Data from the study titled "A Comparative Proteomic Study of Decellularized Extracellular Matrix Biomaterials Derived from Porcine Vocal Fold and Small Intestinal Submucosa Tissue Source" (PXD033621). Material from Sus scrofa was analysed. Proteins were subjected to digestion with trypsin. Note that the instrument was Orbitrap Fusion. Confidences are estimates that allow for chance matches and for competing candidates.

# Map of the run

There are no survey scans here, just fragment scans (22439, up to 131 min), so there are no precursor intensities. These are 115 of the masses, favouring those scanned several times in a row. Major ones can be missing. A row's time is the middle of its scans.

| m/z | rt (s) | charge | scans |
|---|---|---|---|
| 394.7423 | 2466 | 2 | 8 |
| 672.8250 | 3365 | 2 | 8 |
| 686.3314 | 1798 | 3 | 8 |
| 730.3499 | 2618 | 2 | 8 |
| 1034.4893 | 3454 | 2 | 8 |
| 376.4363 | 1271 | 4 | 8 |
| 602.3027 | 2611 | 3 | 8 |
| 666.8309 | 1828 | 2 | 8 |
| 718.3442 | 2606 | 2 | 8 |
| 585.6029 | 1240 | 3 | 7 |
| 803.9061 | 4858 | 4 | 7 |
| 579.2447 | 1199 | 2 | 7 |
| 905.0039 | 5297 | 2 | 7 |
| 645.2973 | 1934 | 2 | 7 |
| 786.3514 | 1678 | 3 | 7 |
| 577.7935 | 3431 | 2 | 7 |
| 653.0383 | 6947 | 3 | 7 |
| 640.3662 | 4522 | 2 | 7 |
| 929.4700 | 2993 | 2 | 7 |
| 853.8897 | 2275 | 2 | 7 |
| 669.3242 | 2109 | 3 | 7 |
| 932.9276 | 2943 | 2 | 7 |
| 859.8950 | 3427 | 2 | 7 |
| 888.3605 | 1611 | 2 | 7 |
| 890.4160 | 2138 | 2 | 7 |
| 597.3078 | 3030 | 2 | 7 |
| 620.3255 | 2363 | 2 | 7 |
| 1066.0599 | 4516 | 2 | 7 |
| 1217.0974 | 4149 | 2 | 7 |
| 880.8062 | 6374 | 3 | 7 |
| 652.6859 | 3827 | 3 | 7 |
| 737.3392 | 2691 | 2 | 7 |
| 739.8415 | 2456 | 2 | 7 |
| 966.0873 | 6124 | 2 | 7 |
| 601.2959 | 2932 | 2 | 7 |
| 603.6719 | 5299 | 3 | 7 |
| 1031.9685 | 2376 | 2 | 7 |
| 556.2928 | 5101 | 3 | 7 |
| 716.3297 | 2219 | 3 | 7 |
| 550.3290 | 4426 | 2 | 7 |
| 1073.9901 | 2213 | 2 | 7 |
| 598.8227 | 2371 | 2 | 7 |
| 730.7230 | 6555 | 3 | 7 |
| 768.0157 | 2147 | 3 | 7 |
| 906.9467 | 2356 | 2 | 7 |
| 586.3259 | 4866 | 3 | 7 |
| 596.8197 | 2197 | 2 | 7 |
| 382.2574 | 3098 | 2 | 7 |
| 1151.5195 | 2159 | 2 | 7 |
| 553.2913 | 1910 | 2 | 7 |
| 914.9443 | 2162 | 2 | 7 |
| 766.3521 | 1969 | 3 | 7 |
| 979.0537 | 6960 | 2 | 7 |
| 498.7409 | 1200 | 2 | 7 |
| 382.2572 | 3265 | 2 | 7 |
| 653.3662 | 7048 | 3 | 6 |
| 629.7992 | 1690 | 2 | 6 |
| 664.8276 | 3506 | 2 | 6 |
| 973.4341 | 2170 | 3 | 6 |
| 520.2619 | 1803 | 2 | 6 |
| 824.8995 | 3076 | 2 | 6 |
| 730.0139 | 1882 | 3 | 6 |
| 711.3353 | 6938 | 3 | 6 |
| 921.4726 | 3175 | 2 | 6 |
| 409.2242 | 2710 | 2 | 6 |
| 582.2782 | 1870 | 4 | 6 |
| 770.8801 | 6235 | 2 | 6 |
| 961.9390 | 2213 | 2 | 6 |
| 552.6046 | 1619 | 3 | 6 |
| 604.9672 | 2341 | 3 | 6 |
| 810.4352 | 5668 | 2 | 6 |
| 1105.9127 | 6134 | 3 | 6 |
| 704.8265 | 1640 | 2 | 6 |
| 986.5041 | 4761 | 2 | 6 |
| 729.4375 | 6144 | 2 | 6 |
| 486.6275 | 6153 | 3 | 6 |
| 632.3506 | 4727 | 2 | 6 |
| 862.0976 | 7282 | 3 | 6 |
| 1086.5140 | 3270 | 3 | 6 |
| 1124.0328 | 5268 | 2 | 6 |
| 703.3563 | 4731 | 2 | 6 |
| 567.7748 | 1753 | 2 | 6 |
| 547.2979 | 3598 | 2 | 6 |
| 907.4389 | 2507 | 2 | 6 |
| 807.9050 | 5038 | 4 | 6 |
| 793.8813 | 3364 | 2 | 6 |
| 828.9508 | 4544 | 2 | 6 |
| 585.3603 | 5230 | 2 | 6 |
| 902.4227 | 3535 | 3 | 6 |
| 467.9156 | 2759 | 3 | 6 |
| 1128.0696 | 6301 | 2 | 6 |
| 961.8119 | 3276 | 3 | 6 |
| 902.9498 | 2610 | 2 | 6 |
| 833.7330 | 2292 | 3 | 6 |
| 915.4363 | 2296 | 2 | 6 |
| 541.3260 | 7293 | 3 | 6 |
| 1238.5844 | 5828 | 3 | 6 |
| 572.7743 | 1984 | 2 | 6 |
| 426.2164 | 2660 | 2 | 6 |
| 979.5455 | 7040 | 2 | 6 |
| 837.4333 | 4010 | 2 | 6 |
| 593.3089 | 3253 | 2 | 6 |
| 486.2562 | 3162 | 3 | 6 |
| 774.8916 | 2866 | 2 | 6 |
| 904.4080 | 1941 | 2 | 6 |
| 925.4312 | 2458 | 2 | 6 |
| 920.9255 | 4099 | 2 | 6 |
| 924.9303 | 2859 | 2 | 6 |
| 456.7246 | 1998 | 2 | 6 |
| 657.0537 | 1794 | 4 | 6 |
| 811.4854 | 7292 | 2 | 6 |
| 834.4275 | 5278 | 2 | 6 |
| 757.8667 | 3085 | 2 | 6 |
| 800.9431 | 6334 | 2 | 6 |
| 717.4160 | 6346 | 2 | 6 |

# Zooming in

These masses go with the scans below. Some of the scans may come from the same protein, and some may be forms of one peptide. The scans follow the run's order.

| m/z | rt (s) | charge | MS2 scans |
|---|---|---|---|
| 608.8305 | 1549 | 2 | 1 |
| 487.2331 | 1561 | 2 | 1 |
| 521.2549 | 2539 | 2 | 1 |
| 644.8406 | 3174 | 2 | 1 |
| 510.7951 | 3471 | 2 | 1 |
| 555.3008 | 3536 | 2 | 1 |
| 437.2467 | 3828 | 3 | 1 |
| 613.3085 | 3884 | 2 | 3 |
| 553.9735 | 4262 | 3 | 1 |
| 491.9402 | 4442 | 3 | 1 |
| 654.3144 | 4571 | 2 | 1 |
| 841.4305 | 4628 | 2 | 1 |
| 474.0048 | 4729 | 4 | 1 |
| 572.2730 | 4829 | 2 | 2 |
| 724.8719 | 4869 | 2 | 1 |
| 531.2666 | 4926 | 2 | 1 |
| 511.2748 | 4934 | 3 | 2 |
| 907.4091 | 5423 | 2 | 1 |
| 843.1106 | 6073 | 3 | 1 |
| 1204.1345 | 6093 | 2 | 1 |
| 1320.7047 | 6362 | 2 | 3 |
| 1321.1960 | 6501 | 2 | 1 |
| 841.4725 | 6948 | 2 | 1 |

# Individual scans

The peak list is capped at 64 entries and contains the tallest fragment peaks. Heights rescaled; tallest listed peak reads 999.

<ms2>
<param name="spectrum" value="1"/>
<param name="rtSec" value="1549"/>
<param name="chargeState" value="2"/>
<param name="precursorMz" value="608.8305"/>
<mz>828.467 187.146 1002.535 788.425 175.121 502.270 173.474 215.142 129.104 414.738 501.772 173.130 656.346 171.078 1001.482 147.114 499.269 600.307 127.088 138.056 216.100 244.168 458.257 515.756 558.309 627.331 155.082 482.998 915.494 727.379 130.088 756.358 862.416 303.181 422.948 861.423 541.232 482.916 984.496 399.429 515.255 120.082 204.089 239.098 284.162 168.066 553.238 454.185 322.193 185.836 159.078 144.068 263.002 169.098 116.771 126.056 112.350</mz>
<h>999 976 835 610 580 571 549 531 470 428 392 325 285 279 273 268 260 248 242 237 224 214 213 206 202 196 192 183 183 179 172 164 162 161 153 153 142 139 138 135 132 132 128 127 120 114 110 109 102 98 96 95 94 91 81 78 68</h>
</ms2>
Assignments: 175.12 y1, 187.15 a2, 215.14 b2, 284.16 b3-H2O, 414.74 y7++, 458.26 y8++, 501.77 y9++, 502.27 y4, 558.31 y10++, 828.47 y7, 915.49 y8, 1002.54 y9
Call: TLSSPTKPTER
Estimated probability: 0.99
Alternatives: none
Protein: Proteasome subunit beta (PSMB10, A0A4X1UHX3)

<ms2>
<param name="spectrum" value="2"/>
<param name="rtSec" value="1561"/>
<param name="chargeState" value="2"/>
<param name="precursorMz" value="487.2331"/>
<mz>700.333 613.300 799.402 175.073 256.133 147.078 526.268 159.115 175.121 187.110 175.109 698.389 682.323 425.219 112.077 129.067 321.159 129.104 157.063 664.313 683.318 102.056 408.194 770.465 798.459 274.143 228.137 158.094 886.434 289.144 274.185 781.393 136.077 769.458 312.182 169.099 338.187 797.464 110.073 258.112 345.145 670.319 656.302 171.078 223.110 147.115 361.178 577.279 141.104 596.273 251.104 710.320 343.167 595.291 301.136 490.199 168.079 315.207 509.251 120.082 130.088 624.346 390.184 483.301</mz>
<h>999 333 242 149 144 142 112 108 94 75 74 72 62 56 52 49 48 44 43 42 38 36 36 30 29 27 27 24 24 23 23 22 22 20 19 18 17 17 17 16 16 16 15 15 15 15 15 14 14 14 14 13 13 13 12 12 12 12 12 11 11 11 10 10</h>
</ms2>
Assignments: 136.08 immonium Y, 147.08 a2, 157.06 b2-H2O, 158.09 y1-NH3, 159.12 int. SV-CO, 169.10 int. SV-H2O, 175.07 b2, 175.12 y1, 187.11 int. SV, 223.11 int. SY-CO, 251.10 int. SY, 256.13 b3-H2O, 274.14 b3, 321.16 y2-NH3, 338.19 y2, 343.17 b4-H2O, 361.18 b4, 408.19 y3-NH3, 425.22 y3, 526.27 y4, 595.29 y5-H2O, 596.27 y5-NH3, 613.30 y5, 682.32 y6-H2O, 700.33 y6, 781.39 y7-H2O, 799.40 y7, 886.43 y8
Call: SSVSSTSYR
Estimated probability: 0.99
Alternatives: none
Protein: IF rod domain-containing protein (A0A4X1WCL4)

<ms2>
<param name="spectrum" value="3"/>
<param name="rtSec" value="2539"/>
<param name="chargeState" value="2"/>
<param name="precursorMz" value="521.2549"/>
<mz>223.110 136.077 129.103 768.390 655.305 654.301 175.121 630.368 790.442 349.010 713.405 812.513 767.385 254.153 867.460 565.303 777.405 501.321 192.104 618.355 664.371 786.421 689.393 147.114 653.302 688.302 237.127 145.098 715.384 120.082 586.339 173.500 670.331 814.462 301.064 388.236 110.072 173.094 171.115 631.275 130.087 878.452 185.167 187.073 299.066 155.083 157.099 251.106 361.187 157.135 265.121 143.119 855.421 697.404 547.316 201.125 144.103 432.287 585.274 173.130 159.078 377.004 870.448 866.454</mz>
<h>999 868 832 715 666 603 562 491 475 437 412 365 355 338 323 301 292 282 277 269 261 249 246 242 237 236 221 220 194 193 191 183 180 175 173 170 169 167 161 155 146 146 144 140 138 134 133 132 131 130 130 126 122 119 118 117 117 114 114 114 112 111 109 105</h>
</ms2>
Assignments: 136.08 immonium Y, 175.12 y1, 237.13 a2, 265.12 b2, 388.24 y3, 501.32 y4, 630.37 y5, 713.41 y6-CH4SO, 777.41 y6, 878.45 y7
Call: YTM(ox)EINVR
Estimated probability: 0.99
Alternatives: none
Protein: Polyunsaturated fatty acid lipoxygenase ALOX15 (ALOX15, P16469)

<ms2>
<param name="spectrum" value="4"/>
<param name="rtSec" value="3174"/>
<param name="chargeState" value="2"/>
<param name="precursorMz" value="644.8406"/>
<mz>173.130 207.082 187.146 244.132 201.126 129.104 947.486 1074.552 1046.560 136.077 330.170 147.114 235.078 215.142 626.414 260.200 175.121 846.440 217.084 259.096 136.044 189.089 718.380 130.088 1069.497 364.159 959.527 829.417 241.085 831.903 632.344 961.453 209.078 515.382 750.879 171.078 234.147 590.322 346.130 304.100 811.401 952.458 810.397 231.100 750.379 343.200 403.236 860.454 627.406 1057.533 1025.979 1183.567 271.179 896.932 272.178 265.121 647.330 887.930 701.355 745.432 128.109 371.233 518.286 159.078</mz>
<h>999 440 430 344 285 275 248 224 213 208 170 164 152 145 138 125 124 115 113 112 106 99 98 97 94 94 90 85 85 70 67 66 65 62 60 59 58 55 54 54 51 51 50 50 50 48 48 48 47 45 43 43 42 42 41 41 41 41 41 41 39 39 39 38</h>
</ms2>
Assignments: 129.10 y1-H2O, 130.09 y1-NH3, 147.11 y1, 187.15 a2, 215.14 b2, 234.15 y2, 330.17 b3, 590.32 y5, 701.36 y6-NH3, 718.38 y6, 829.42 y7-NH3, 846.44 y7, 959.53 y8, 1057.53 y9-NH3, 1074.55 y9
Call: TLDLQQNEISK
Estimated probability: 0.99
Alternatives: none
Protein: Leucine-rich repeat-containing protein 17 (LRRC17, A0A4X1VDG5)

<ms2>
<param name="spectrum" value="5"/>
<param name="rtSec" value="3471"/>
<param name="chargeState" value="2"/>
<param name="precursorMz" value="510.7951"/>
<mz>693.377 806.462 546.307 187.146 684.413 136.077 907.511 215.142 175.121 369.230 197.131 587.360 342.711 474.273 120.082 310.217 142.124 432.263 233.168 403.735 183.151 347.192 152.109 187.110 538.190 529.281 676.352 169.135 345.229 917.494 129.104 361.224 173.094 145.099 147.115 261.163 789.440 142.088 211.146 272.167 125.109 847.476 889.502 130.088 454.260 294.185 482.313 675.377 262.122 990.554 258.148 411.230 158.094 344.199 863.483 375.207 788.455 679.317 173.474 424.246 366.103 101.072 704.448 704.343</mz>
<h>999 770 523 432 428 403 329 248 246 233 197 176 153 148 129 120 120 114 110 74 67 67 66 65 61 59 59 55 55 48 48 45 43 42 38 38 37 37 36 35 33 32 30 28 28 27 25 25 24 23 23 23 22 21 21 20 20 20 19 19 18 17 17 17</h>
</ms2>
Assignments: 120.08 immonium F, 158.09 y1-NH3, 175.12 y1, 187.15 a2, 197.13 b2-H2O, 215.14 b2, 233.17 int. LF-CO, 258.15 int. AK(cm), 261.16 int. LF, 262.12 int. FN, 310.22 b3-H2O, 344.20 y2-NH3, 347.19 y5++, 361.22 y2, 375.21 int. LFN, 403.74 y6++, 432.26 y3, 454.26 y7++, 529.28 y4-NH3, 546.31 y4, 676.35 y5-NH3, 693.38 y5, 789.44 y6-NH3, 806.46 y6, 889.50 y7-H2O, 907.51 y7
Call: LTLFNAK(cm)R
Estimated probability: 0.75
Alternatives: none
Protein: Mimecan (OGN, A0A8D0X3E2), if the peptide is right

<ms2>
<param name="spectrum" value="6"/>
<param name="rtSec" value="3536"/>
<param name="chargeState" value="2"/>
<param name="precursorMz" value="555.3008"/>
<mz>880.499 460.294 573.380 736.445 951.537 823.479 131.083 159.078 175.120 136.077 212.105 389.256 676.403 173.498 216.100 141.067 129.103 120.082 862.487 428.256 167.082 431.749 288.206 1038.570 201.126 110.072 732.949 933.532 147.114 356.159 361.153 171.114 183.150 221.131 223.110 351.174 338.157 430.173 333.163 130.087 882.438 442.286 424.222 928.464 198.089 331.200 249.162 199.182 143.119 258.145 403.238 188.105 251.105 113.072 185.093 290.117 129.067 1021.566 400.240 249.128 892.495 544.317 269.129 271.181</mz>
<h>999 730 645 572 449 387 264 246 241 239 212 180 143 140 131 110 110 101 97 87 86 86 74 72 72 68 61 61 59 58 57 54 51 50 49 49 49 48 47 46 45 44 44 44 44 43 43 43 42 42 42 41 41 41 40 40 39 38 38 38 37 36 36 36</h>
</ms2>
Assignments: 129.07 int. AG, 131.08 a2, 136.08 immonium Y, 141.07 b2-H2O, 159.08 b2, 175.12 y1, 198.09 int. SAG-H2O, 212.11 b3-H2O, 216.10 int. SAG, 223.11 int. SY-CO, 251.11 int. SY, 269.13 b4-H2O, 271.18 y2-NH3, 288.21 y2, 356.16 b5-H2O, 389.26 y3, 403.24 y7-H2O++, 431.75 y8-H2O++, 442.29 y4-H2O, 460.29 y4, 573.38 y5, 736.45 y6, 823.48 y7, 862.49 y8-H2O, 880.50 y8, 933.53 y9-H2O, 951.54 y9, 1038.57 y10
Call: ASAGSYIATLR
Estimated probability: 0.99
Alternatives: none
Protein: Proteasome subunit beta (A0A8D1E4Q2)

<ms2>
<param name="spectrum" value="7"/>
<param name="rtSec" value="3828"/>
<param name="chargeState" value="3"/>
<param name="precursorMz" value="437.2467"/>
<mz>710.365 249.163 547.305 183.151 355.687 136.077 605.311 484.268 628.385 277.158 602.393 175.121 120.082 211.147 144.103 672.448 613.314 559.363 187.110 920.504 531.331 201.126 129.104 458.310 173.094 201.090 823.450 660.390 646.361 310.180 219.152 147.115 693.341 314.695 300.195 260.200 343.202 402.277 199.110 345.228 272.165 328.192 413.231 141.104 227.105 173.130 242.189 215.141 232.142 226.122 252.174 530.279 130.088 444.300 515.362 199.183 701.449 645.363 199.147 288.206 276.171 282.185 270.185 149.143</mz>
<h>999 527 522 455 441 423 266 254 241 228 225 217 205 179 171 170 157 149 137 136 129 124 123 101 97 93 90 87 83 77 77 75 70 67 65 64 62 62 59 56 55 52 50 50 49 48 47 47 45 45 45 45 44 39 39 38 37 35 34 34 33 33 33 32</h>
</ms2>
Assignments: 136.08 immonium Y, 173.09 int. EA-CO, 175.12 y1, 183.15 int. IP-CO, 199.11 int. PE-CO, 201.09 int. EA, 211.15 int. IP, 227.11 int. PE, 249.16 a2, 276.17 y2, 277.16 b2, 355.69 y6++, 413.23 y3, 484.27 y4, 613.31 y5, 693.34 y6-NH3, 710.37 y6, 823.45 y7, 920.50 y8
Call: IYIPLPEAHTR
Estimated probability: 0.99
Alternatives: none
Protein: vesicle-fusing ATPase (VPS4B, A0A287BA12)

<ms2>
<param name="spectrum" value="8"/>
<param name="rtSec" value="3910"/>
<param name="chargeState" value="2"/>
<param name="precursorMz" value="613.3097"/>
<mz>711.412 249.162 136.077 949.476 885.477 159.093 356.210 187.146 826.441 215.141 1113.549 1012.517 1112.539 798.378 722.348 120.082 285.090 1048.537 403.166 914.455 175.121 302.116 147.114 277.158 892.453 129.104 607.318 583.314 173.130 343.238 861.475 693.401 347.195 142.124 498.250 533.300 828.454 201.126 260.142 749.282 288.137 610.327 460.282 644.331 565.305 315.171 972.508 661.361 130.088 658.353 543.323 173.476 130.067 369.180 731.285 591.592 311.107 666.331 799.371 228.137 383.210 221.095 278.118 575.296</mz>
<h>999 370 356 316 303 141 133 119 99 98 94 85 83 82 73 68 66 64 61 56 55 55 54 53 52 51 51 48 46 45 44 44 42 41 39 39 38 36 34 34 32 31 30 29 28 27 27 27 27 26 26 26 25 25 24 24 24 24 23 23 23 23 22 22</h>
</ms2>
Assignments: 129.10 y1-H2O, 130.09 y1-NH3, 136.08 immonium Y, 147.11 y1, 228.14 int. GGL, 249.16 a2, 277.16 b2, 278.12 int. YGG, 347.20 y3, 460.28 y4, 607.32 y5, 722.35 y6, 828.45 y8-CH4SO, 885.48 y9-CH4SO, 892.45 y8, 949.48 y9, 1048.54 y10-CH4SO, 1112.54 y10, 1113.55 y10 isotope
Call: IYGGLDM(ox)LAEK
Estimated probability: 0.99
Alternatives: none
Protein: Acidic leucine-rich nuclear phosphoprotein 32 family member (A0A8D0T8X4)
Looks chimeric with: ITWDPPSSPVK (2+), giving 215.14 b2, 343.24 y3, 711.41 y7, 826.44 y8, 1012.52 y9

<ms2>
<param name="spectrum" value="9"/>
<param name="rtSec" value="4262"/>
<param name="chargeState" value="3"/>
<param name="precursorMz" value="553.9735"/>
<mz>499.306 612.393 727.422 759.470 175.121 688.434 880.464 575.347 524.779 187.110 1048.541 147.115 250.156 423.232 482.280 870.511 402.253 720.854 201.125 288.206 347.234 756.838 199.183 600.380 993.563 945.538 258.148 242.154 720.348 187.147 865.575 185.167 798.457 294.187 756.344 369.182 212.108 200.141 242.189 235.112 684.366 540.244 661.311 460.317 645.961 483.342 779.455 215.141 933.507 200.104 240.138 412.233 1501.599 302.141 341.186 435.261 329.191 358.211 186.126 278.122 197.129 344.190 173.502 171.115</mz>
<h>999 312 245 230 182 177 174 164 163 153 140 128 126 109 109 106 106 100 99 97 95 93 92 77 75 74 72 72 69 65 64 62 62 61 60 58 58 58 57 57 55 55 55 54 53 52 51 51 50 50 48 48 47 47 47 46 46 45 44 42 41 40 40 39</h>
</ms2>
Assignments: 175.12 y1, 187.15 int. LT-CO, 197.13 int. LT-H2O, 200.14 int. AK, 201.13 b3++, 215.14 int. LT, 250.16 y4++, 288.21 y2, 358.21 b6++, 402.25 y3, 423.23 b7-NH3++, 482.28 y4-NH3, 499.31 y4, 524.78 b9++, 600.38 b5, 612.39 y5, 727.42 y6, 798.46 y7, 933.51 b8, 945.54 y8, 1048.54 b9
Call: K(cm)LTAKDFADIPNLR
Estimated probability: 0.60
Alternatives: KLTAK(cm)DFADIPNLR 0.10
The fragments leave the site open.
Protein: Mimecan (OGN, A0A8D0X3E2), if the peptide is right

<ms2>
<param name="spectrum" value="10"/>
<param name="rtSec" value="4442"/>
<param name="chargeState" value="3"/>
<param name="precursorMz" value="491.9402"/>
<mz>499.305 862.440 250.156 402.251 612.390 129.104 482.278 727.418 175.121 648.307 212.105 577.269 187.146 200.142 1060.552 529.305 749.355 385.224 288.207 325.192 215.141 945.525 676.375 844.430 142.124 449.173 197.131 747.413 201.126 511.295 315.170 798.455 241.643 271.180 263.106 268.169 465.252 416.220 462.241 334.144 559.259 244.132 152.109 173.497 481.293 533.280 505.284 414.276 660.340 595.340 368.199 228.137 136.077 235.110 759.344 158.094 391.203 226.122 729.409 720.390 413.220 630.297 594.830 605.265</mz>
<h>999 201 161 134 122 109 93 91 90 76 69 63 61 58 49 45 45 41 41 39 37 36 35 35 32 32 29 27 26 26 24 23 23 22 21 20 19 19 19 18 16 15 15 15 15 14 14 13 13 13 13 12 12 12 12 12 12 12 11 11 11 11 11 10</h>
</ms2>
Assignments: 158.09 y1-NH3, 175.12 y1, 187.15 a2, 197.13 b2-H2O, 200.14 int. AK, 212.11 int. PN, 215.14 b2, 228.14 int. NL, 235.11 int. DF-CO, 241.64 y4-NH3++, 244.13 int. KD, 250.16 y4++, 263.11 int. DF, 268.17 b3-H2O, 271.18 y2-NH3, 288.21 y2, 315.17 int. AKD, 325.19 int. IPN, 334.14 int. DFA, 385.22 y3-NH3, 391.20 int. KDF, 402.25 y3, 414.28 b4, 416.22 int. TAKD, 449.17 int. DFAD, 462.24 int. AKDF, 481.29 y4-H2O, 482.28 y4-NH3, 499.31 y4, 511.30 b5-H2O, 529.31 b5, 594.83 y10++, 612.39 y5, 676.38 b6, 727.42 y6, 747.41 b7, 798.46 y7, 844.43 b8-H2O, 862.44 b8, 945.53 y8, 1060.55 y9
Call: LTAKDFADIPNLR
Estimated probability: 0.99
Alternatives: none
Protein: Mimecan (OGN, A0A8D0X3E2)

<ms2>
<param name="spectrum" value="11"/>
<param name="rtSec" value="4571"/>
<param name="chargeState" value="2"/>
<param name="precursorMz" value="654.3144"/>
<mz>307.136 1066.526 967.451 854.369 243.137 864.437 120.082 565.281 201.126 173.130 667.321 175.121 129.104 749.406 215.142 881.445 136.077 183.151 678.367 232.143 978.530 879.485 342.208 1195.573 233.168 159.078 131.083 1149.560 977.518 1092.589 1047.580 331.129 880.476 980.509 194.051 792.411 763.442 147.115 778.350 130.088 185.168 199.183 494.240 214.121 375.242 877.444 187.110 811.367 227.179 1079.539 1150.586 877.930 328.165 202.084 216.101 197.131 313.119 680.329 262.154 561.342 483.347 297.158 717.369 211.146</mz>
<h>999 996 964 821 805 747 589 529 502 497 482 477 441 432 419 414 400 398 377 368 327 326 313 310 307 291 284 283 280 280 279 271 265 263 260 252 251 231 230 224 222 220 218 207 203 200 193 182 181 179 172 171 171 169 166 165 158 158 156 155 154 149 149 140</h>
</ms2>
Assignments: 120.08 immonium F, 131.08 a2, 159.08 b2, 175.12 y1, 216.10 b3, 232.14 y2, 313.12 b4-H2O, 331.13 b4, 494.24 y4, 565.28 y5, 678.37 y6, 749.41 y7, 864.44 y8, 977.52 y9, 978.53 y9 isotope, 1149.56 y11
Call: SAGDLDALAFDGR
Estimated probability: 0.99
Alternatives: none
Protein: Agrin (A0A8D0T2Q1)

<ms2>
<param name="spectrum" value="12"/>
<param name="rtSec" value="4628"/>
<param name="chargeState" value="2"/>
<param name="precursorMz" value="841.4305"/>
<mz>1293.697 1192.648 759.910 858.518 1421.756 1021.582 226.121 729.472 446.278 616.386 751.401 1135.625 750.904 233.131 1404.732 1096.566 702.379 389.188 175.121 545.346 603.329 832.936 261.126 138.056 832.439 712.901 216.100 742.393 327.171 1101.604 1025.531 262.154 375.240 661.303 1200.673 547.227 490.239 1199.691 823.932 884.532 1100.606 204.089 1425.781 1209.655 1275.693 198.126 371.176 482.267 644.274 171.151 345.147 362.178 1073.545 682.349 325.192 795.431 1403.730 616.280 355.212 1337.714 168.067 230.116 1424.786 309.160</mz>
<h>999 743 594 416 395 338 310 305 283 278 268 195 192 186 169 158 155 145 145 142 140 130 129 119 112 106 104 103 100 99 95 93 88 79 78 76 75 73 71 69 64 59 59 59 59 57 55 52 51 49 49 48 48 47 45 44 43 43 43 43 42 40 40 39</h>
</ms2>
Assignments: 175.12 y1, 198.13 int. PQ-CO, 226.12 int. PQ, 230.12 int. QT, 233.13 a2, 261.13 b2, 262.15 y2, 309.16 int. PQT-H2O, 327.17 int. PQT, 371.18 b3-H2O, 375.24 y3, 389.19 b3, 446.28 y4, 490.24 b4, 545.35 y5, 616.39 y6, 644.27 b6-NH3, 661.30 b6, 702.38 y13-H2O++, 729.47 y7, 750.90 y14-H2O++, 751.40 y14-NH3++, 759.91 y14++, 832.44 p-H2O++, 832.94 p-NH3++, 858.52 y8, 1021.58 y9, 1135.63 y10, 1192.65 y11, 1275.69 y12-H2O, 1293.70 y12, 1404.73 y13-NH3, 1421.76 y13
Call: YPQTGNYELAVALSR
Estimated probability: 0.99
Alternatives: none
Protein: Dolichyl-diphosphooligosaccharide--protein glycosyltransferase 48 kDa subunit (DDOST, Q29381)

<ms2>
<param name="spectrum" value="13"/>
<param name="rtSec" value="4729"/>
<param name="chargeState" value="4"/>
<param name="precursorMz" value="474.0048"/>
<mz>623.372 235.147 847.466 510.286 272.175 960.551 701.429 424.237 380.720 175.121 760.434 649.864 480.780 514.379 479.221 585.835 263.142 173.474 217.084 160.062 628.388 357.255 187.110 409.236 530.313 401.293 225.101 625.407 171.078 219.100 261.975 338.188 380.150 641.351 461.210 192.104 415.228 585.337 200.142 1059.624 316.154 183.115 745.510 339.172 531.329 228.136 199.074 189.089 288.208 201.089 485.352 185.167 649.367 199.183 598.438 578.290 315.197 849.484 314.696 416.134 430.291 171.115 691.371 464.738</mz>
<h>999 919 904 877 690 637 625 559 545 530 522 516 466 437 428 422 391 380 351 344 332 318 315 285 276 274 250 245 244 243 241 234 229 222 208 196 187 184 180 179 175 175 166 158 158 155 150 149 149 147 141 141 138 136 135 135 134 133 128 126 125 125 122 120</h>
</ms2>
Assignments: 175.12 y1, 189.09 int. TD-CO, 199.07 int. TD-H2O, 200.14 int. VQ-CO, 217.08 int. TD, 225.10 int. SH, 228.14 int. VQ, 235.15 a2, 263.14 b2, 272.18 y2, 316.15 int. TDV, 338.19 int. LSH, 380.15 int. YTD, 380.72 y6++, 409.24 y3, 415.23 y7-H2O++, 424.24 y7++, 461.21 b4-H2O, 479.22 b4, 480.78 y8++, 510.29 y4, 530.31 y9++, 578.29 b5, 585.34 y10-H2O++, 585.84 y10-NH3++, 623.37 y5, 649.37 y11-H2O++, 649.86 y11-NH3++, 760.43 y6, 847.47 y7, 960.55 y8, 1059.62 y9
Call: VYTDVQQVLSHLTHPR
Estimated probability: 0.99
Alternatives: none
Protein: Tubulin--tyrosine ligase-like protein 12 (A0A480VQ00)

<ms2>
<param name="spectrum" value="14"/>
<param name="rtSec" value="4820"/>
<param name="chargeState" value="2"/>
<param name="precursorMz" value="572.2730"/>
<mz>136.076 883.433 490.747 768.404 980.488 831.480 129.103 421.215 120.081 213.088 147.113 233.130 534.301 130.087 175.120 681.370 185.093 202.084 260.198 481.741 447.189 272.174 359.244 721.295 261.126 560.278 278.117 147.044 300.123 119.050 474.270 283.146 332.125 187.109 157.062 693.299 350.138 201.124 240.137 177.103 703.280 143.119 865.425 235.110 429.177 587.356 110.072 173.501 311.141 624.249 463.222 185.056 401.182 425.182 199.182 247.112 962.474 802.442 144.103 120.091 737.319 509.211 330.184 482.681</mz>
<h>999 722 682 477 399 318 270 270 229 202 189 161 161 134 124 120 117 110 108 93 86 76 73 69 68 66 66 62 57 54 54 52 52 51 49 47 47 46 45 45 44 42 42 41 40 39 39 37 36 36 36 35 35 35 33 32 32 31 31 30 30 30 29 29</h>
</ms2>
Assignments: 120.08 immonium F, 129.10 y1-H2O, 130.09 y1-NH3, 136.08 immonium Y, 147.11 y1, 185.09 int. PN(deam)-CO, 213.09 int. PN(deam), 233.13 a2, 235.11 int. SF, 260.20 y2, 261.13 b2, 300.12 int. PN(deam)S, 332.13 int. N(deam)SF-H2O, 350.14 int. N(deam)SF, 421.22 y3, 447.19 int. PN(deam)SF, 463.22 int. N(deam)SFI, 481.74 y8-H2O++, 490.75 y8++, 509.21 int. SFIC(cm), 534.30 y4, 560.28 int. PN(deam)SFI, 681.37 y5, 721.30 int. PN(deam)SFIC(cm), 768.40 y6, 865.43 y7-H2O, 883.43 y7, 962.47 y8-H2O, 980.49 y8
Call: YPN(deam)SFIC(cm)LK
Estimated probability: 0.99
Alternatives: none
Protein: Mimecan (OGN, A0A8D0X3E2)

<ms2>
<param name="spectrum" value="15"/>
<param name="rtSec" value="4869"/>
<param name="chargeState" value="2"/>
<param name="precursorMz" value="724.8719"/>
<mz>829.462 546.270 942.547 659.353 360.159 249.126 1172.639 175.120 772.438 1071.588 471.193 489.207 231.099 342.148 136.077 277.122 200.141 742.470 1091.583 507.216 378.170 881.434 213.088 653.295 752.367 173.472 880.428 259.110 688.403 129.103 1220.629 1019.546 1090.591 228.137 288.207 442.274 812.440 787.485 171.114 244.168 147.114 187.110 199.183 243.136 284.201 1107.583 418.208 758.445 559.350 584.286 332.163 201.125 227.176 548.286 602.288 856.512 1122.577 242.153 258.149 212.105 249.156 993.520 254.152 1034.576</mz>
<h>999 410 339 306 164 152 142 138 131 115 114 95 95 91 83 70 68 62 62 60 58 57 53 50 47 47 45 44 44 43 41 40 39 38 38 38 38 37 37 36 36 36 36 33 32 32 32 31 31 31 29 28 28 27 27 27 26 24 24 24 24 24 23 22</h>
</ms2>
Assignments: 171.11 int. IG, 175.12 y1, 199.18 int. LL-CO, 213.09 int. TE-H2O, 227.18 int. LL, 231.10 int. TE, 242.15 int. LGA, 243.14 int. EI, 249.13 a2, 259.11 b2-H2O, 277.12 b2, 284.20 int. IGL, 360.16 b3-H2O, 378.17 b3, 418.21 y3, 489.21 b4-H2O, 507.22 b4, 546.27 y5, 602.29 b5-H2O, 659.35 y6, 772.44 y7, 812.44 y8-NH3, 829.46 y8, 942.55 y9, 1071.59 y10, 1172.64 y11
Call: EFTEIGLLGAQDR
Estimated probability: 0.99
Alternatives: none
Protein: Polyunsaturated fatty acid lipoxygenase ALOX15 (ALOX15, P16469)

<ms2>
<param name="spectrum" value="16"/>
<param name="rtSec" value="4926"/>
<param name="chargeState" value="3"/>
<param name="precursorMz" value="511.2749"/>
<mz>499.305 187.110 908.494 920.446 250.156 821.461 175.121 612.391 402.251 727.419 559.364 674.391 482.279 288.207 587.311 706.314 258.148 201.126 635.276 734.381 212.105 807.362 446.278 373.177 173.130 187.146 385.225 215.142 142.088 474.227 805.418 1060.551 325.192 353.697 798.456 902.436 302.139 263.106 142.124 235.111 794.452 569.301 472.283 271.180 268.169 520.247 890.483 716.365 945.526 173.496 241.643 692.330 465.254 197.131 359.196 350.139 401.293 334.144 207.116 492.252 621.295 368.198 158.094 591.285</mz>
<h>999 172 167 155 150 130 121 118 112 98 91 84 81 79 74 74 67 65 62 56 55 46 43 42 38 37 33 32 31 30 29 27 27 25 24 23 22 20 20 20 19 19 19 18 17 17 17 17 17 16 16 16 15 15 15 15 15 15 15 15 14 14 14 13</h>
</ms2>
Against scan 10, this peptide measures about 58.00 Da heavier. Recurring here: that scan's y3, y4, y4++, y5, y6, y7, y8 and y9. Moved by the same mass: scan 10's b4 to 472.28, b5 to 587.31, b6 to 734.38, b7 to 805.42, b8 to 920.45.
Assignments: 158.09 y1-NH3, 175.12 y1, 187.15 a2, 197.13 b2-H2O, 212.11 int. PN, 215.14 b2, 235.11 int. DF-CO, 241.64 y4-NH3++, 250.16 y4++, 258.15 int. AK(cm), 263.11 int. DF, 268.17 b3-H2O, 271.18 y2-NH3, 288.21 y2, 302.14 int. K(cm)D, 325.19 int. IPN, 334.14 int. DFA, 359.20 int. TAK(cm), 373.18 int. AK(cm)D, 385.23 y3-NH3, 402.25 y3, 472.28 b4, 474.23 int. TAK(cm)D, 482.28 y4-NH3, 499.31 y4, 520.25 int. AK(cm)DF, 569.30 b5-H2O, 587.31 b5, 612.39 y5, 716.37 b6-H2O, 727.42 y6, 734.38 b6, 798.46 y7, 805.42 b7, 902.44 b8-H2O, 920.45 b8, 945.53 y8, 1060.55 y9
Call: LTAK(cm)DFADIPNLR
Estimated probability: 0.75
Alternatives: none
Protein: Mimecan (OGN, A0A8D0X3E2), if the peptide is right

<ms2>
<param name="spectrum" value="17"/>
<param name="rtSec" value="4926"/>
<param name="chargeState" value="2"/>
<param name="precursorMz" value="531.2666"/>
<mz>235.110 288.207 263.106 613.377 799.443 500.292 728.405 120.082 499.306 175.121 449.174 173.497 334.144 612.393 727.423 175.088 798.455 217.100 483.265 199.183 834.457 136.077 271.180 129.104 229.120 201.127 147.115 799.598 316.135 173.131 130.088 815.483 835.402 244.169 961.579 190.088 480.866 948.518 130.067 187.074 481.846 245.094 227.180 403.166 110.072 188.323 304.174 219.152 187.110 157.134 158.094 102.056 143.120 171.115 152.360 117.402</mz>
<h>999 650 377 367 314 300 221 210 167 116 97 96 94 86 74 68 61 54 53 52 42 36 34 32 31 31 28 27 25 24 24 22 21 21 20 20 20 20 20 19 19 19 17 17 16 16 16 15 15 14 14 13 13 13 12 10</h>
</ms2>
Assignments: 120.08 immonium F, 158.09 y1-NH3, 175.12 y1, 187.07 int. AD, 201.13 int. DI-CO, 229.12 int. DI, 235.11 a2, 245.09 b2-H2O, 263.11 b2, 271.18 y2-NH3, 288.21 y2, 316.14 b3-H2O, 334.14 b3, 449.17 b4, 483.27 y4-NH3, 500.29 y4, 613.38 y5, 728.41 y6, 799.44 y7
Call: DFADIPN(deam)LR
Estimated probability: 0.99
Alternatives: none
Protein: Mimecan (OGN, A0A8D0X3E2)

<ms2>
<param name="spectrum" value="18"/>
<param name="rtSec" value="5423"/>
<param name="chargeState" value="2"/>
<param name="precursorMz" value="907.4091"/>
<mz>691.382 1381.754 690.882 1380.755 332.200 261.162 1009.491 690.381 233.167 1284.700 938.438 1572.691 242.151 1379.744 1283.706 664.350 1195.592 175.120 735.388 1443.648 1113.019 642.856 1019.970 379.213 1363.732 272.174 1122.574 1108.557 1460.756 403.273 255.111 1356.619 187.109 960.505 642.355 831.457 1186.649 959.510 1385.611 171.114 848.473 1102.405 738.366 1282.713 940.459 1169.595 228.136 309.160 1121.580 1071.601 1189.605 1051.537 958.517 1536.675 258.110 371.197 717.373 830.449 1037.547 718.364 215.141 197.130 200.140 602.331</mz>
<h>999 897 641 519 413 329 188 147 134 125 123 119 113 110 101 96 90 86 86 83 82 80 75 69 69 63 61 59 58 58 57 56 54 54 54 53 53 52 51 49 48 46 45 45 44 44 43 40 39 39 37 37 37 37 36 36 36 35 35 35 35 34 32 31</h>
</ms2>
Assignments: 175.12 y1, 242.15 b2, 371.20 b3, 379.21 y3, 664.35 y6, 717.37 y7-H2O, 718.36 y7-NH3, 735.39 y7, 848.47 y8, 1009.49 y9, 1108.56 y10, 1195.59 y11, 1356.62 y12, 1443.65 y13, 1572.69 y14
Call: LQESC(cm)SVC(cm)LAGLDGFR
Estimated probability: 0.99
Alternatives: none
Protein: EMILIN-1 (EMILIN1, A0A8D1N8G0)

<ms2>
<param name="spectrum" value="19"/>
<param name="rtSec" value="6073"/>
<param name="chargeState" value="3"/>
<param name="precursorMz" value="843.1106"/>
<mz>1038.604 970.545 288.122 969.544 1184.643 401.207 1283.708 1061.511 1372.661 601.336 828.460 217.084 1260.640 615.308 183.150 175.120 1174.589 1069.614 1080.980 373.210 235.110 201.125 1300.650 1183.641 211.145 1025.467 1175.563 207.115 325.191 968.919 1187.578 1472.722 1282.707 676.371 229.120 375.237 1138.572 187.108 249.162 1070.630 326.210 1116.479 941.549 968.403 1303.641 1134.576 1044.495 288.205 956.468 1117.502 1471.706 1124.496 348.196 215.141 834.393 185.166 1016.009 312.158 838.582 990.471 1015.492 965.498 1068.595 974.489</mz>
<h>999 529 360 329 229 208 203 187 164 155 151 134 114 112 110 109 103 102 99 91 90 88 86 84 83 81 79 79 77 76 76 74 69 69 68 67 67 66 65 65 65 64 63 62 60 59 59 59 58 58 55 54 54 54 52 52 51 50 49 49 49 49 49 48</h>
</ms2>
Assignments: 175.12 y1, 207.12 a2, 235.11 b2, 288.21 y2, 325.19 int. PLN, 348.20 b3, 375.24 y3, 401.21 int. ALES, 601.34 y5, 828.46 y7, 941.55 y8, 990.47 b8, 1038.60 y9, 1044.50 b9-NH3, 1061.51 b9, 1174.59 b10, 1303.64 b11, 1372.66 b12-H2O, 1472.72 b13-NH3
Call: SFLYLDHNALESVPLNLPESLR
Estimated probability: 0.99
Alternatives: none
Protein: Mimecan (OGN, A0A8D0X3E2)

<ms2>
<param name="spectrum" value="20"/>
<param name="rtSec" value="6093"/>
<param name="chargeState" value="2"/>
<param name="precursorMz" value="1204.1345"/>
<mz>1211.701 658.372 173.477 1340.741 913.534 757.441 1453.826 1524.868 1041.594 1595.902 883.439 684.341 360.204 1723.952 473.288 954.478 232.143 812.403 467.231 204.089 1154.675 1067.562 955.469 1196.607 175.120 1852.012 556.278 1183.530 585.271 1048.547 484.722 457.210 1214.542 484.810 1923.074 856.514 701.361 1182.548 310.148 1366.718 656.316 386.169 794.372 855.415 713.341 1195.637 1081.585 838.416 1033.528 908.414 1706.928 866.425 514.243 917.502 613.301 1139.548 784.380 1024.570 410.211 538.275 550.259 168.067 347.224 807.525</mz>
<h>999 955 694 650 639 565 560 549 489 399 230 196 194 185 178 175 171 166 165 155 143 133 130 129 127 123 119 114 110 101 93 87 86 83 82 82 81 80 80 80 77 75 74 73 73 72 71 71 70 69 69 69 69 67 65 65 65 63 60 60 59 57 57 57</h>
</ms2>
Assignments: 175.12 y1, 232.14 y2, 360.20 y3, 386.17 int. GEAQ, 457.21 int. EAQQ, 467.23 b6-H2O, 473.29 y4, 538.28 b7-H2O, 556.28 b7, 658.37 y6, 684.34 b8, 757.44 y7, 812.40 b9, 856.51 y8, 883.44 b10, 913.53 y9, 917.50 y18-H2O++, 954.48 b11, 1024.57 y10-NH3, 1041.59 y10, 1067.56 b12, 1081.59 y22-H2O++, 1154.68 y11, 1195.64 p-NH3++, 1196.61 b13, 1211.70 y12, 1340.74 y13, 1366.72 b15, 1453.83 y14, 1524.87 y15, 1595.90 y16, 1706.93 y17-NH3, 1723.95 y17, 1852.01 y18, 1923.07 y19
Call: VGAAGEAQQAALEGLQGVVGQLQGR
Estimated probability: 0.99
Alternatives: none
Protein: EMILIN-1 (EMILIN1, A0A8D1N8G0)

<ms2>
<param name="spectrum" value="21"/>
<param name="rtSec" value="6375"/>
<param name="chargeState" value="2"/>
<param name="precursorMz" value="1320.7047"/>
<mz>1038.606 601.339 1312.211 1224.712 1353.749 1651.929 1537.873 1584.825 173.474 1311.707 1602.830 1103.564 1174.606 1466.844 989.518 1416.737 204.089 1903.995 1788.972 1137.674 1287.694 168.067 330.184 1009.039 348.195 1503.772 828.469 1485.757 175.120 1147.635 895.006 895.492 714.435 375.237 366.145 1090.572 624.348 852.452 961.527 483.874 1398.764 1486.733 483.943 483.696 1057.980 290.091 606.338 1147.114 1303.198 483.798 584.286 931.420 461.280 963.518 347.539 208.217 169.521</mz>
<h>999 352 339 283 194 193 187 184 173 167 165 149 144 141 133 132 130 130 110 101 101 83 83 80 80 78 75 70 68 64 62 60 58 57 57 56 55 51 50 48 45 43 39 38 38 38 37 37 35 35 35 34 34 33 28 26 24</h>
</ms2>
Relative to scan 19, this peptide measures about 113.08 Da heavier. Shared peaks include that scan's y1, y3, y5, y7 and y9. Shifted by that mass: that scan's b2 to 348.20 (b3 here), b3 to 461.28 (b4 here), b8 to 1103.56 (b9 here), b9 to 1174.61 (b10 here), b10 to 1287.69 (b11 here).
Assignments: 175.12 y1, 330.18 b3-H2O, 348.20 b3, 375.24 y3, 461.28 b4, 601.34 y5, 606.34 b5-H2O, 624.35 b5, 714.44 y6, 828.47 y7, 852.45 b7, 895.01 y16++, 961.53 a8, 989.52 b8, 1009.04 y18++, 1038.61 y9, 1090.57 y19++, 1103.56 b9, 1137.67 y10, 1147.11 y20++, 1174.61 b10, 1224.71 y11, 1287.69 b11, 1311.71 p-H2O++, 1312.21 p-NH3++, 1353.75 y12, 1416.74 b12, 1466.84 y13, 1485.76 b13-H2O, 1486.73 b13-NH3, 1503.77 b13, 1537.87 y14, 1584.83 b14-H2O, 1602.83 b14, 1651.93 y15, 1788.97 y16, 1904.00 y17
Call: LSFLYLDHNALESVPLNLPESLR
Estimated probability: 0.99
Alternatives: none
Protein: Mimecan (OGN, A0A8D0X3E2)

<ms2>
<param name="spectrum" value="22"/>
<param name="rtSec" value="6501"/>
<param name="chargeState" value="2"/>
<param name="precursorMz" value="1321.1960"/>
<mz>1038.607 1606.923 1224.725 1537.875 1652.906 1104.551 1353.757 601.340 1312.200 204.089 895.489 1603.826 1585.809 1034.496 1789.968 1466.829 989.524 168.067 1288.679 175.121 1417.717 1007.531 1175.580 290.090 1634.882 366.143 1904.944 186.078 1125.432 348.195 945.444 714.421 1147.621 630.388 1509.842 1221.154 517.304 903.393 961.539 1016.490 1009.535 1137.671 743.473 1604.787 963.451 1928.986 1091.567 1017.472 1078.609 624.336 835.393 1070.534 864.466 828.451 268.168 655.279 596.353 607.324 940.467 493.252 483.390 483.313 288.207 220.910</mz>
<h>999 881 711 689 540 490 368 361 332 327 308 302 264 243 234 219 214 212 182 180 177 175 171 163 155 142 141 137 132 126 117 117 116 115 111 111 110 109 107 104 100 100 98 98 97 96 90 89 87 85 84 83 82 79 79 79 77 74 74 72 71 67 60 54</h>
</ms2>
Relative to scan 21, this peptide measures about 0.98 Da heavier. The peaks in common include scan 21's y5, y6, y9, y10, y11, y12, y13 and y14. Shifted by that mass: that scan's b9 to 1104.55, b10 to 1175.58, b11 to 1288.68, b12 to 1417.72, b14 to 1603.83.
Assignments: 175.12 y1, 288.21 y2, 348.20 b3, 596.35 a5, 601.34 y5, 624.34 b5, 714.42 y6, 895.49 y16++, 989.52 b8, 1009.54 y18++, 1038.61 y9, 1104.55 b9, 1137.67 y10, 1147.62 y20++, 1175.58 b10, 1221.15 y21++, 1224.73 y11, 1288.68 b11, 1312.20 p-H2O++, 1353.76 y12, 1417.72 b12, 1466.83 y13, 1537.88 y14, 1585.81 b14-H2O, 1603.83 b14, 1634.88 y15-H2O, 1652.91 y15, 1789.97 y16
Call: LSFLYLDHN(deam)ALESVPLNLPESLR
Estimated probability: 0.99
Alternatives: none
Protein: Mimecan (OGN, A0A8D0X3E2)

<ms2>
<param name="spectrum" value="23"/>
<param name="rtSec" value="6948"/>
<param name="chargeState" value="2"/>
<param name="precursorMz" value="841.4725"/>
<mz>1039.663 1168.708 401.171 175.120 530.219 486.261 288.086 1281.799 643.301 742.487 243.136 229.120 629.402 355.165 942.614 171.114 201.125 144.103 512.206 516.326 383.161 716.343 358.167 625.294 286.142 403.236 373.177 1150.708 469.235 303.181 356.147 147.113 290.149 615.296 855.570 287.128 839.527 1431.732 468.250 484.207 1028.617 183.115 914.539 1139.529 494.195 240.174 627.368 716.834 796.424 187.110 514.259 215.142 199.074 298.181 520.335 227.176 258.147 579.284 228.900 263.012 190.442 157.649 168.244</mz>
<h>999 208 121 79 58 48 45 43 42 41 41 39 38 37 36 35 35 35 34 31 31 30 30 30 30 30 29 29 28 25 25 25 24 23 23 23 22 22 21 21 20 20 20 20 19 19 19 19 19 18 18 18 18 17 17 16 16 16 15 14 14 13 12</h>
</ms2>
Assignments: 171.11 b2, 175.12 y1, 183.12 int. SL-H2O, 201.13 int. SL, 215.14 int. LE-CO, 227.18 int. LL, 229.12 int. DL, 243.14 int. LE, 258.15 a3, 286.14 b3, 288.09 int. GDD, 290.15 y2, 298.18 int. PSL, 358.17 int. DLE, 373.18 a4, 383.16 b4-H2O, 401.17 b4, 403.24 y3, 486.26 a5, 514.26 b5, 516.33 y4, 520.34 y9++, 625.29 b6-H2O, 629.40 y5, 643.30 b6, 742.49 y6, 855.57 y7, 942.61 y8, 1039.66 y9, 1150.71 y10-H2O, 1168.71 y10, 1281.80 y11
Call: LGDDLEPSLLLLLDR
Estimated probability: 0.99
Alternatives: none
Protein: Cullin associated and neddylation dissociated 2 (putative) (CAND2, A0A8D1LCC4)

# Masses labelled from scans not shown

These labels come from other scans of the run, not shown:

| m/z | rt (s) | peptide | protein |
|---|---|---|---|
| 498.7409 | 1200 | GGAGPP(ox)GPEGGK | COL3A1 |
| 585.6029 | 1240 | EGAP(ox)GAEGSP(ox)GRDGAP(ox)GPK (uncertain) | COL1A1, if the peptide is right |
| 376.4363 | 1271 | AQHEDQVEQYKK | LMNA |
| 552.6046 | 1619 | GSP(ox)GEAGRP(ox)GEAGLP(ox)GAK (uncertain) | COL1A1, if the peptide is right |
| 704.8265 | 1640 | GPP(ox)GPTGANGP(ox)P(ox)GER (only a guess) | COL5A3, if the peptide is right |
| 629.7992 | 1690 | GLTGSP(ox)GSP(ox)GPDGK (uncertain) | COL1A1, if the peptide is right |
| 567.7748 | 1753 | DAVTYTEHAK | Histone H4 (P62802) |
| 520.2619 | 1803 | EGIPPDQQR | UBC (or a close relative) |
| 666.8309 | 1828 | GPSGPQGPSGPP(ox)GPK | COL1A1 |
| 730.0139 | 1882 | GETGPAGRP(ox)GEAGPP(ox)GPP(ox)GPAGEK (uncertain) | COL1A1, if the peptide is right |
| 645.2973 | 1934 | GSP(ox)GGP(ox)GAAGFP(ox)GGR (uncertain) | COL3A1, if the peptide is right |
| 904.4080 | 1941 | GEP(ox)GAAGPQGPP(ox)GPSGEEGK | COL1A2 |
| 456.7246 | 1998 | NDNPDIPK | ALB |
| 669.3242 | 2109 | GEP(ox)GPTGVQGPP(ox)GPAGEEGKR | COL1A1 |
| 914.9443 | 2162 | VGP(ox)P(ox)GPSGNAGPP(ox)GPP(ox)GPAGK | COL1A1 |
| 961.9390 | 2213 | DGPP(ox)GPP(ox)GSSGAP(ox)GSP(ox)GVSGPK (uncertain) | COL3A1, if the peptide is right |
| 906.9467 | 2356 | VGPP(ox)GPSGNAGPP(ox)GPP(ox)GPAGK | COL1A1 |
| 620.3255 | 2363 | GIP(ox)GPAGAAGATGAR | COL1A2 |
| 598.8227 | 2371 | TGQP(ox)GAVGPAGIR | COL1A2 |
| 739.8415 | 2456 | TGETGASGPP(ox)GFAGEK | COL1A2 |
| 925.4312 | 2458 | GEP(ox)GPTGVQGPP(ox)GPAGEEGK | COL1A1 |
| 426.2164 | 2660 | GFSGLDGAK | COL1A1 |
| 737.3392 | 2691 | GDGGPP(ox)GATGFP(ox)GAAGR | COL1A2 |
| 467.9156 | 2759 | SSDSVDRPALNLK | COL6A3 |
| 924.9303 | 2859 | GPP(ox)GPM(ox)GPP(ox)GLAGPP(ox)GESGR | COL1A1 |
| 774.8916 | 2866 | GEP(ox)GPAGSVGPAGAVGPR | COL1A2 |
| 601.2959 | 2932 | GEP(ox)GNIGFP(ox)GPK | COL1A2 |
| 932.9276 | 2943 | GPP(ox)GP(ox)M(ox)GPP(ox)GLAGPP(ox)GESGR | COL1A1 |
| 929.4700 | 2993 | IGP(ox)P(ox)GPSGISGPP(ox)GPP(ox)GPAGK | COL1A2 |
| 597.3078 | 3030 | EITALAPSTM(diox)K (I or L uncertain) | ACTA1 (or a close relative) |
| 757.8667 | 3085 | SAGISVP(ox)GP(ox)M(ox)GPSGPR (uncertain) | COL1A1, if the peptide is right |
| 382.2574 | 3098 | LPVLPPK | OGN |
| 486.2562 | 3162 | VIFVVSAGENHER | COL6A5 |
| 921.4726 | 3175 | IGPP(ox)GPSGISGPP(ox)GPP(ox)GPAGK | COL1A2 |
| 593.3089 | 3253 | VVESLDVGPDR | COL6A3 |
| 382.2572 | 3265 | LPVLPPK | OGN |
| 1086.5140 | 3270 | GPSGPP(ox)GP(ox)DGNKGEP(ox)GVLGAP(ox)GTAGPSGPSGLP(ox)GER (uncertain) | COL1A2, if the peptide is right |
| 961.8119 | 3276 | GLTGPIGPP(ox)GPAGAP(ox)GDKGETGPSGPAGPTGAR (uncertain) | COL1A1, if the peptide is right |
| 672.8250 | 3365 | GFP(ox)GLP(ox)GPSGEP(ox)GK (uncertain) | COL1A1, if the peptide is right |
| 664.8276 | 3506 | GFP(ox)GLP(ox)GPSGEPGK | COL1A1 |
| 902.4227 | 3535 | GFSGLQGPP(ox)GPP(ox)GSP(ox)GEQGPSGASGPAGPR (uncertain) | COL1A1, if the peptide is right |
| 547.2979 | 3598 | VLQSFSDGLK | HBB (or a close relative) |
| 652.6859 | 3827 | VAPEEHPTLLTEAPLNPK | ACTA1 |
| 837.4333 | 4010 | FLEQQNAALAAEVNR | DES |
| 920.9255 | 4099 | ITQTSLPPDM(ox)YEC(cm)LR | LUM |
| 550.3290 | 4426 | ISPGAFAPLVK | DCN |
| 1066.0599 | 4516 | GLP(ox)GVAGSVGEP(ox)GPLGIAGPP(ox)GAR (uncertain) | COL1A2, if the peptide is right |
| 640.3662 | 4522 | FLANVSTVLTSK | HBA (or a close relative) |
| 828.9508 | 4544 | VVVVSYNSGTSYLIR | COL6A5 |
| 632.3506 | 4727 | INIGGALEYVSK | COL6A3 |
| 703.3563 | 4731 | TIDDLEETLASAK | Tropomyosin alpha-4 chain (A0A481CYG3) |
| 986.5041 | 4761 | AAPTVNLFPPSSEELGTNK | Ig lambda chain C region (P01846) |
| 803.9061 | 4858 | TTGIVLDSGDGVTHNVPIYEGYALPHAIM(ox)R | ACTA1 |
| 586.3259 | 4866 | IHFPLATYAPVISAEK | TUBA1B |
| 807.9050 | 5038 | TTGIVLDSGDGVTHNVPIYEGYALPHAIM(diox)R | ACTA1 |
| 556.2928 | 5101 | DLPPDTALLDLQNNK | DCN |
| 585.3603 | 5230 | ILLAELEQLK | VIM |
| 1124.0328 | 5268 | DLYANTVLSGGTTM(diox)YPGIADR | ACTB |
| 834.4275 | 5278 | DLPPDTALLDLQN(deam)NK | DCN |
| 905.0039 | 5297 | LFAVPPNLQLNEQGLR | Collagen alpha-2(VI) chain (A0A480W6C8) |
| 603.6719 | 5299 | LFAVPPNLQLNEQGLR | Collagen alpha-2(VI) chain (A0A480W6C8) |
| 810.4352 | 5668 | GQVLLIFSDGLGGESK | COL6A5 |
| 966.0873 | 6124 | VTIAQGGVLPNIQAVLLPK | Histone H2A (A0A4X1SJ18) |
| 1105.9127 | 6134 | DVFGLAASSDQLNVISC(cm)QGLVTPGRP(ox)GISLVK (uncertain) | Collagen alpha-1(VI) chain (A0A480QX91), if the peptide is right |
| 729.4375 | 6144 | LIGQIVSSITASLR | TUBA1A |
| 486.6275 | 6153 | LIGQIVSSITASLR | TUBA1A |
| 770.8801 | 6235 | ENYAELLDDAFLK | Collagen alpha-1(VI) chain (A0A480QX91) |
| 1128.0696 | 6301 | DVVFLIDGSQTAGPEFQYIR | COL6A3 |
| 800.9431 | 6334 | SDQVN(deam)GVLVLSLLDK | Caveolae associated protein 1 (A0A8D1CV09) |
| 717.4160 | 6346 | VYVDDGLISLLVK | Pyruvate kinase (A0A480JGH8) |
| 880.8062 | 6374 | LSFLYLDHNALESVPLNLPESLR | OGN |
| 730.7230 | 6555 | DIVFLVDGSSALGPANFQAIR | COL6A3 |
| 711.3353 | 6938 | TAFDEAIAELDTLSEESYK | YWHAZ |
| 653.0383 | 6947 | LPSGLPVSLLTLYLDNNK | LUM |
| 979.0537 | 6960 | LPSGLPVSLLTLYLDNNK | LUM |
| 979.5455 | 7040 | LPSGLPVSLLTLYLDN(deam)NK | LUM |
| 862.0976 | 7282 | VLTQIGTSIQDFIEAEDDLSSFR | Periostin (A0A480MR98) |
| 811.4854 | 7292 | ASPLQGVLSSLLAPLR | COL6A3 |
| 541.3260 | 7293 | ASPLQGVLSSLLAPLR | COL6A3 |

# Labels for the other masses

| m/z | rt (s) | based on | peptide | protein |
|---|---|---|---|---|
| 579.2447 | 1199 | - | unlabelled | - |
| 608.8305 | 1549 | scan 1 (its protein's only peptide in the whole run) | TLSSPTKPTER | PSMB10 (rests on one peptide) |
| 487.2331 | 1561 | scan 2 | SSVSSTSYR | IF rod domain-containing protein (A0A4X1WCL4) |
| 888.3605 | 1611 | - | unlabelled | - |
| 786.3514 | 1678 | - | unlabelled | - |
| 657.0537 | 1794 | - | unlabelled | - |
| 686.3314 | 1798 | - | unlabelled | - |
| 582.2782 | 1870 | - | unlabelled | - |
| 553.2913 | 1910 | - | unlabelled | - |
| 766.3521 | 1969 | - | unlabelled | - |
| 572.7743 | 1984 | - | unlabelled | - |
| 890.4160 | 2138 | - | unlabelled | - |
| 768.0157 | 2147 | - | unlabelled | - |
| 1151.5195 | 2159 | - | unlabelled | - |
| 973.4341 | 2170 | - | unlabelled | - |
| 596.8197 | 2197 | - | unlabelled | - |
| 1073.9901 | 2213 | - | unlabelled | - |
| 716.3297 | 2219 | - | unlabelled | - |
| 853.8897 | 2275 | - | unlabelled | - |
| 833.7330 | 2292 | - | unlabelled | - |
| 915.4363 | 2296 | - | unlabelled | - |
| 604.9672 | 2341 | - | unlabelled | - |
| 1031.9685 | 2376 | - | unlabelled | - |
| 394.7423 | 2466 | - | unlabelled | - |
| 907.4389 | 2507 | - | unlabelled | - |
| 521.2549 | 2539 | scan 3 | YTM(ox)EINVR | ALOX15 |
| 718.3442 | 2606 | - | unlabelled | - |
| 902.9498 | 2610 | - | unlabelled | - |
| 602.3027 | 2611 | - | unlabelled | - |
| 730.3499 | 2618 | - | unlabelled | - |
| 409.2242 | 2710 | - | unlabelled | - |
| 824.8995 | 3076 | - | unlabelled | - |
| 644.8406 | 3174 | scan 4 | TLDLQQNEISK | LRRC17 |
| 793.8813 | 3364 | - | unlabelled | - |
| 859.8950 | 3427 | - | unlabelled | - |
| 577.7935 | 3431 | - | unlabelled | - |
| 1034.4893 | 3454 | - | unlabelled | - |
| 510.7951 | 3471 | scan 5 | LTLFNAK(cm)R (uncertain) | OGN, if the peptide is right |
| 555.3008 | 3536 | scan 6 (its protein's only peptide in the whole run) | ASAGSYIATLR | Proteasome subunit beta (A0A8D1E4Q2) (rests on one peptide) |
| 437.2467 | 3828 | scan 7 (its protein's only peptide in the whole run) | IYIPLPEAHTR | VPS4B (rests on one peptide) |
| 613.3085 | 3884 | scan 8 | IYGGLDM(ox)LAEK | Acidic leucine-rich nuclear phosphoprotein 32 family member (A0A8D0T8X4) |
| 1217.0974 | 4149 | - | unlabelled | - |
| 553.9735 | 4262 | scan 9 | K(cm)LTAKDFADIPNLR (uncertain) | OGN, if the peptide is right |
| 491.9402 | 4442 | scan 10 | LTAKDFADIPNLR | OGN |
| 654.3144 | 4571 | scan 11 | SAGDLDALAFDGR | Agrin (A0A8D0T2Q1) |
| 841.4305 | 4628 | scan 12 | YPQTGNYELAVALSR | DDOST |
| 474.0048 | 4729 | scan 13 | VYTDVQQVLSHLTHPR | Tubulin--tyrosine ligase-like protein 12 (A0A480VQ00) |
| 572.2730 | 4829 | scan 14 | YPN(deam)SFIC(cm)LK | OGN |
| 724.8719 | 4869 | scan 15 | EFTEIGLLGAQDR | ALOX15 |
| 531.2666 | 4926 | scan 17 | DFADIPN(deam)LR | OGN |
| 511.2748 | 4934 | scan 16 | LTAK(cm)DFADIPNLR (uncertain) | OGN, if the peptide is right |
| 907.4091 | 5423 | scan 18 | LQESC(cm)SVC(cm)LAGLDGFR | EMILIN1 |
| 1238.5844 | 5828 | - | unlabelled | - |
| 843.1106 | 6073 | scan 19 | SFLYLDHNALESVPLNLPESLR | OGN |
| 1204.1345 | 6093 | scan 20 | VGAAGEAQQAALEGLQGVVGQLQGR | EMILIN1 |
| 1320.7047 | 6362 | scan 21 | LSFLYLDHNALESVPLNLPESLR | OGN |
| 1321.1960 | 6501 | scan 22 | LSFLYLDHN(deam)ALESVPLNLPESLR | OGN |
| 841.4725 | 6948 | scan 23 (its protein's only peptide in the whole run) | LGDDLEPSLLLLLDR | CAND2 (rests on one peptide) |
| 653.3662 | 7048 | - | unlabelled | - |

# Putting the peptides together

- Scans 3 and 15: 2 peptides of Polyunsaturated fatty acid lipoxygenase ALOX15 (ALOX15, P16469). These scans cover residues 396-403 and 502-514 of its 663 residues.
- Scans 10, 14, 17, 19, 21 and 22: 5 peptides of Mimecan (OGN, A0A8D0X3E2). These scans cover residues 134-146, 215-237 and 282-290 of its 298 residues. Scans 5, 9 and 16 may belong here too.
- Scans 18 and 20: 2 peptides of EMILIN-1 (EMILIN1, A0A8D1N8G0). These scans cover residues 577-592 and 800-824 of its 1292 residues.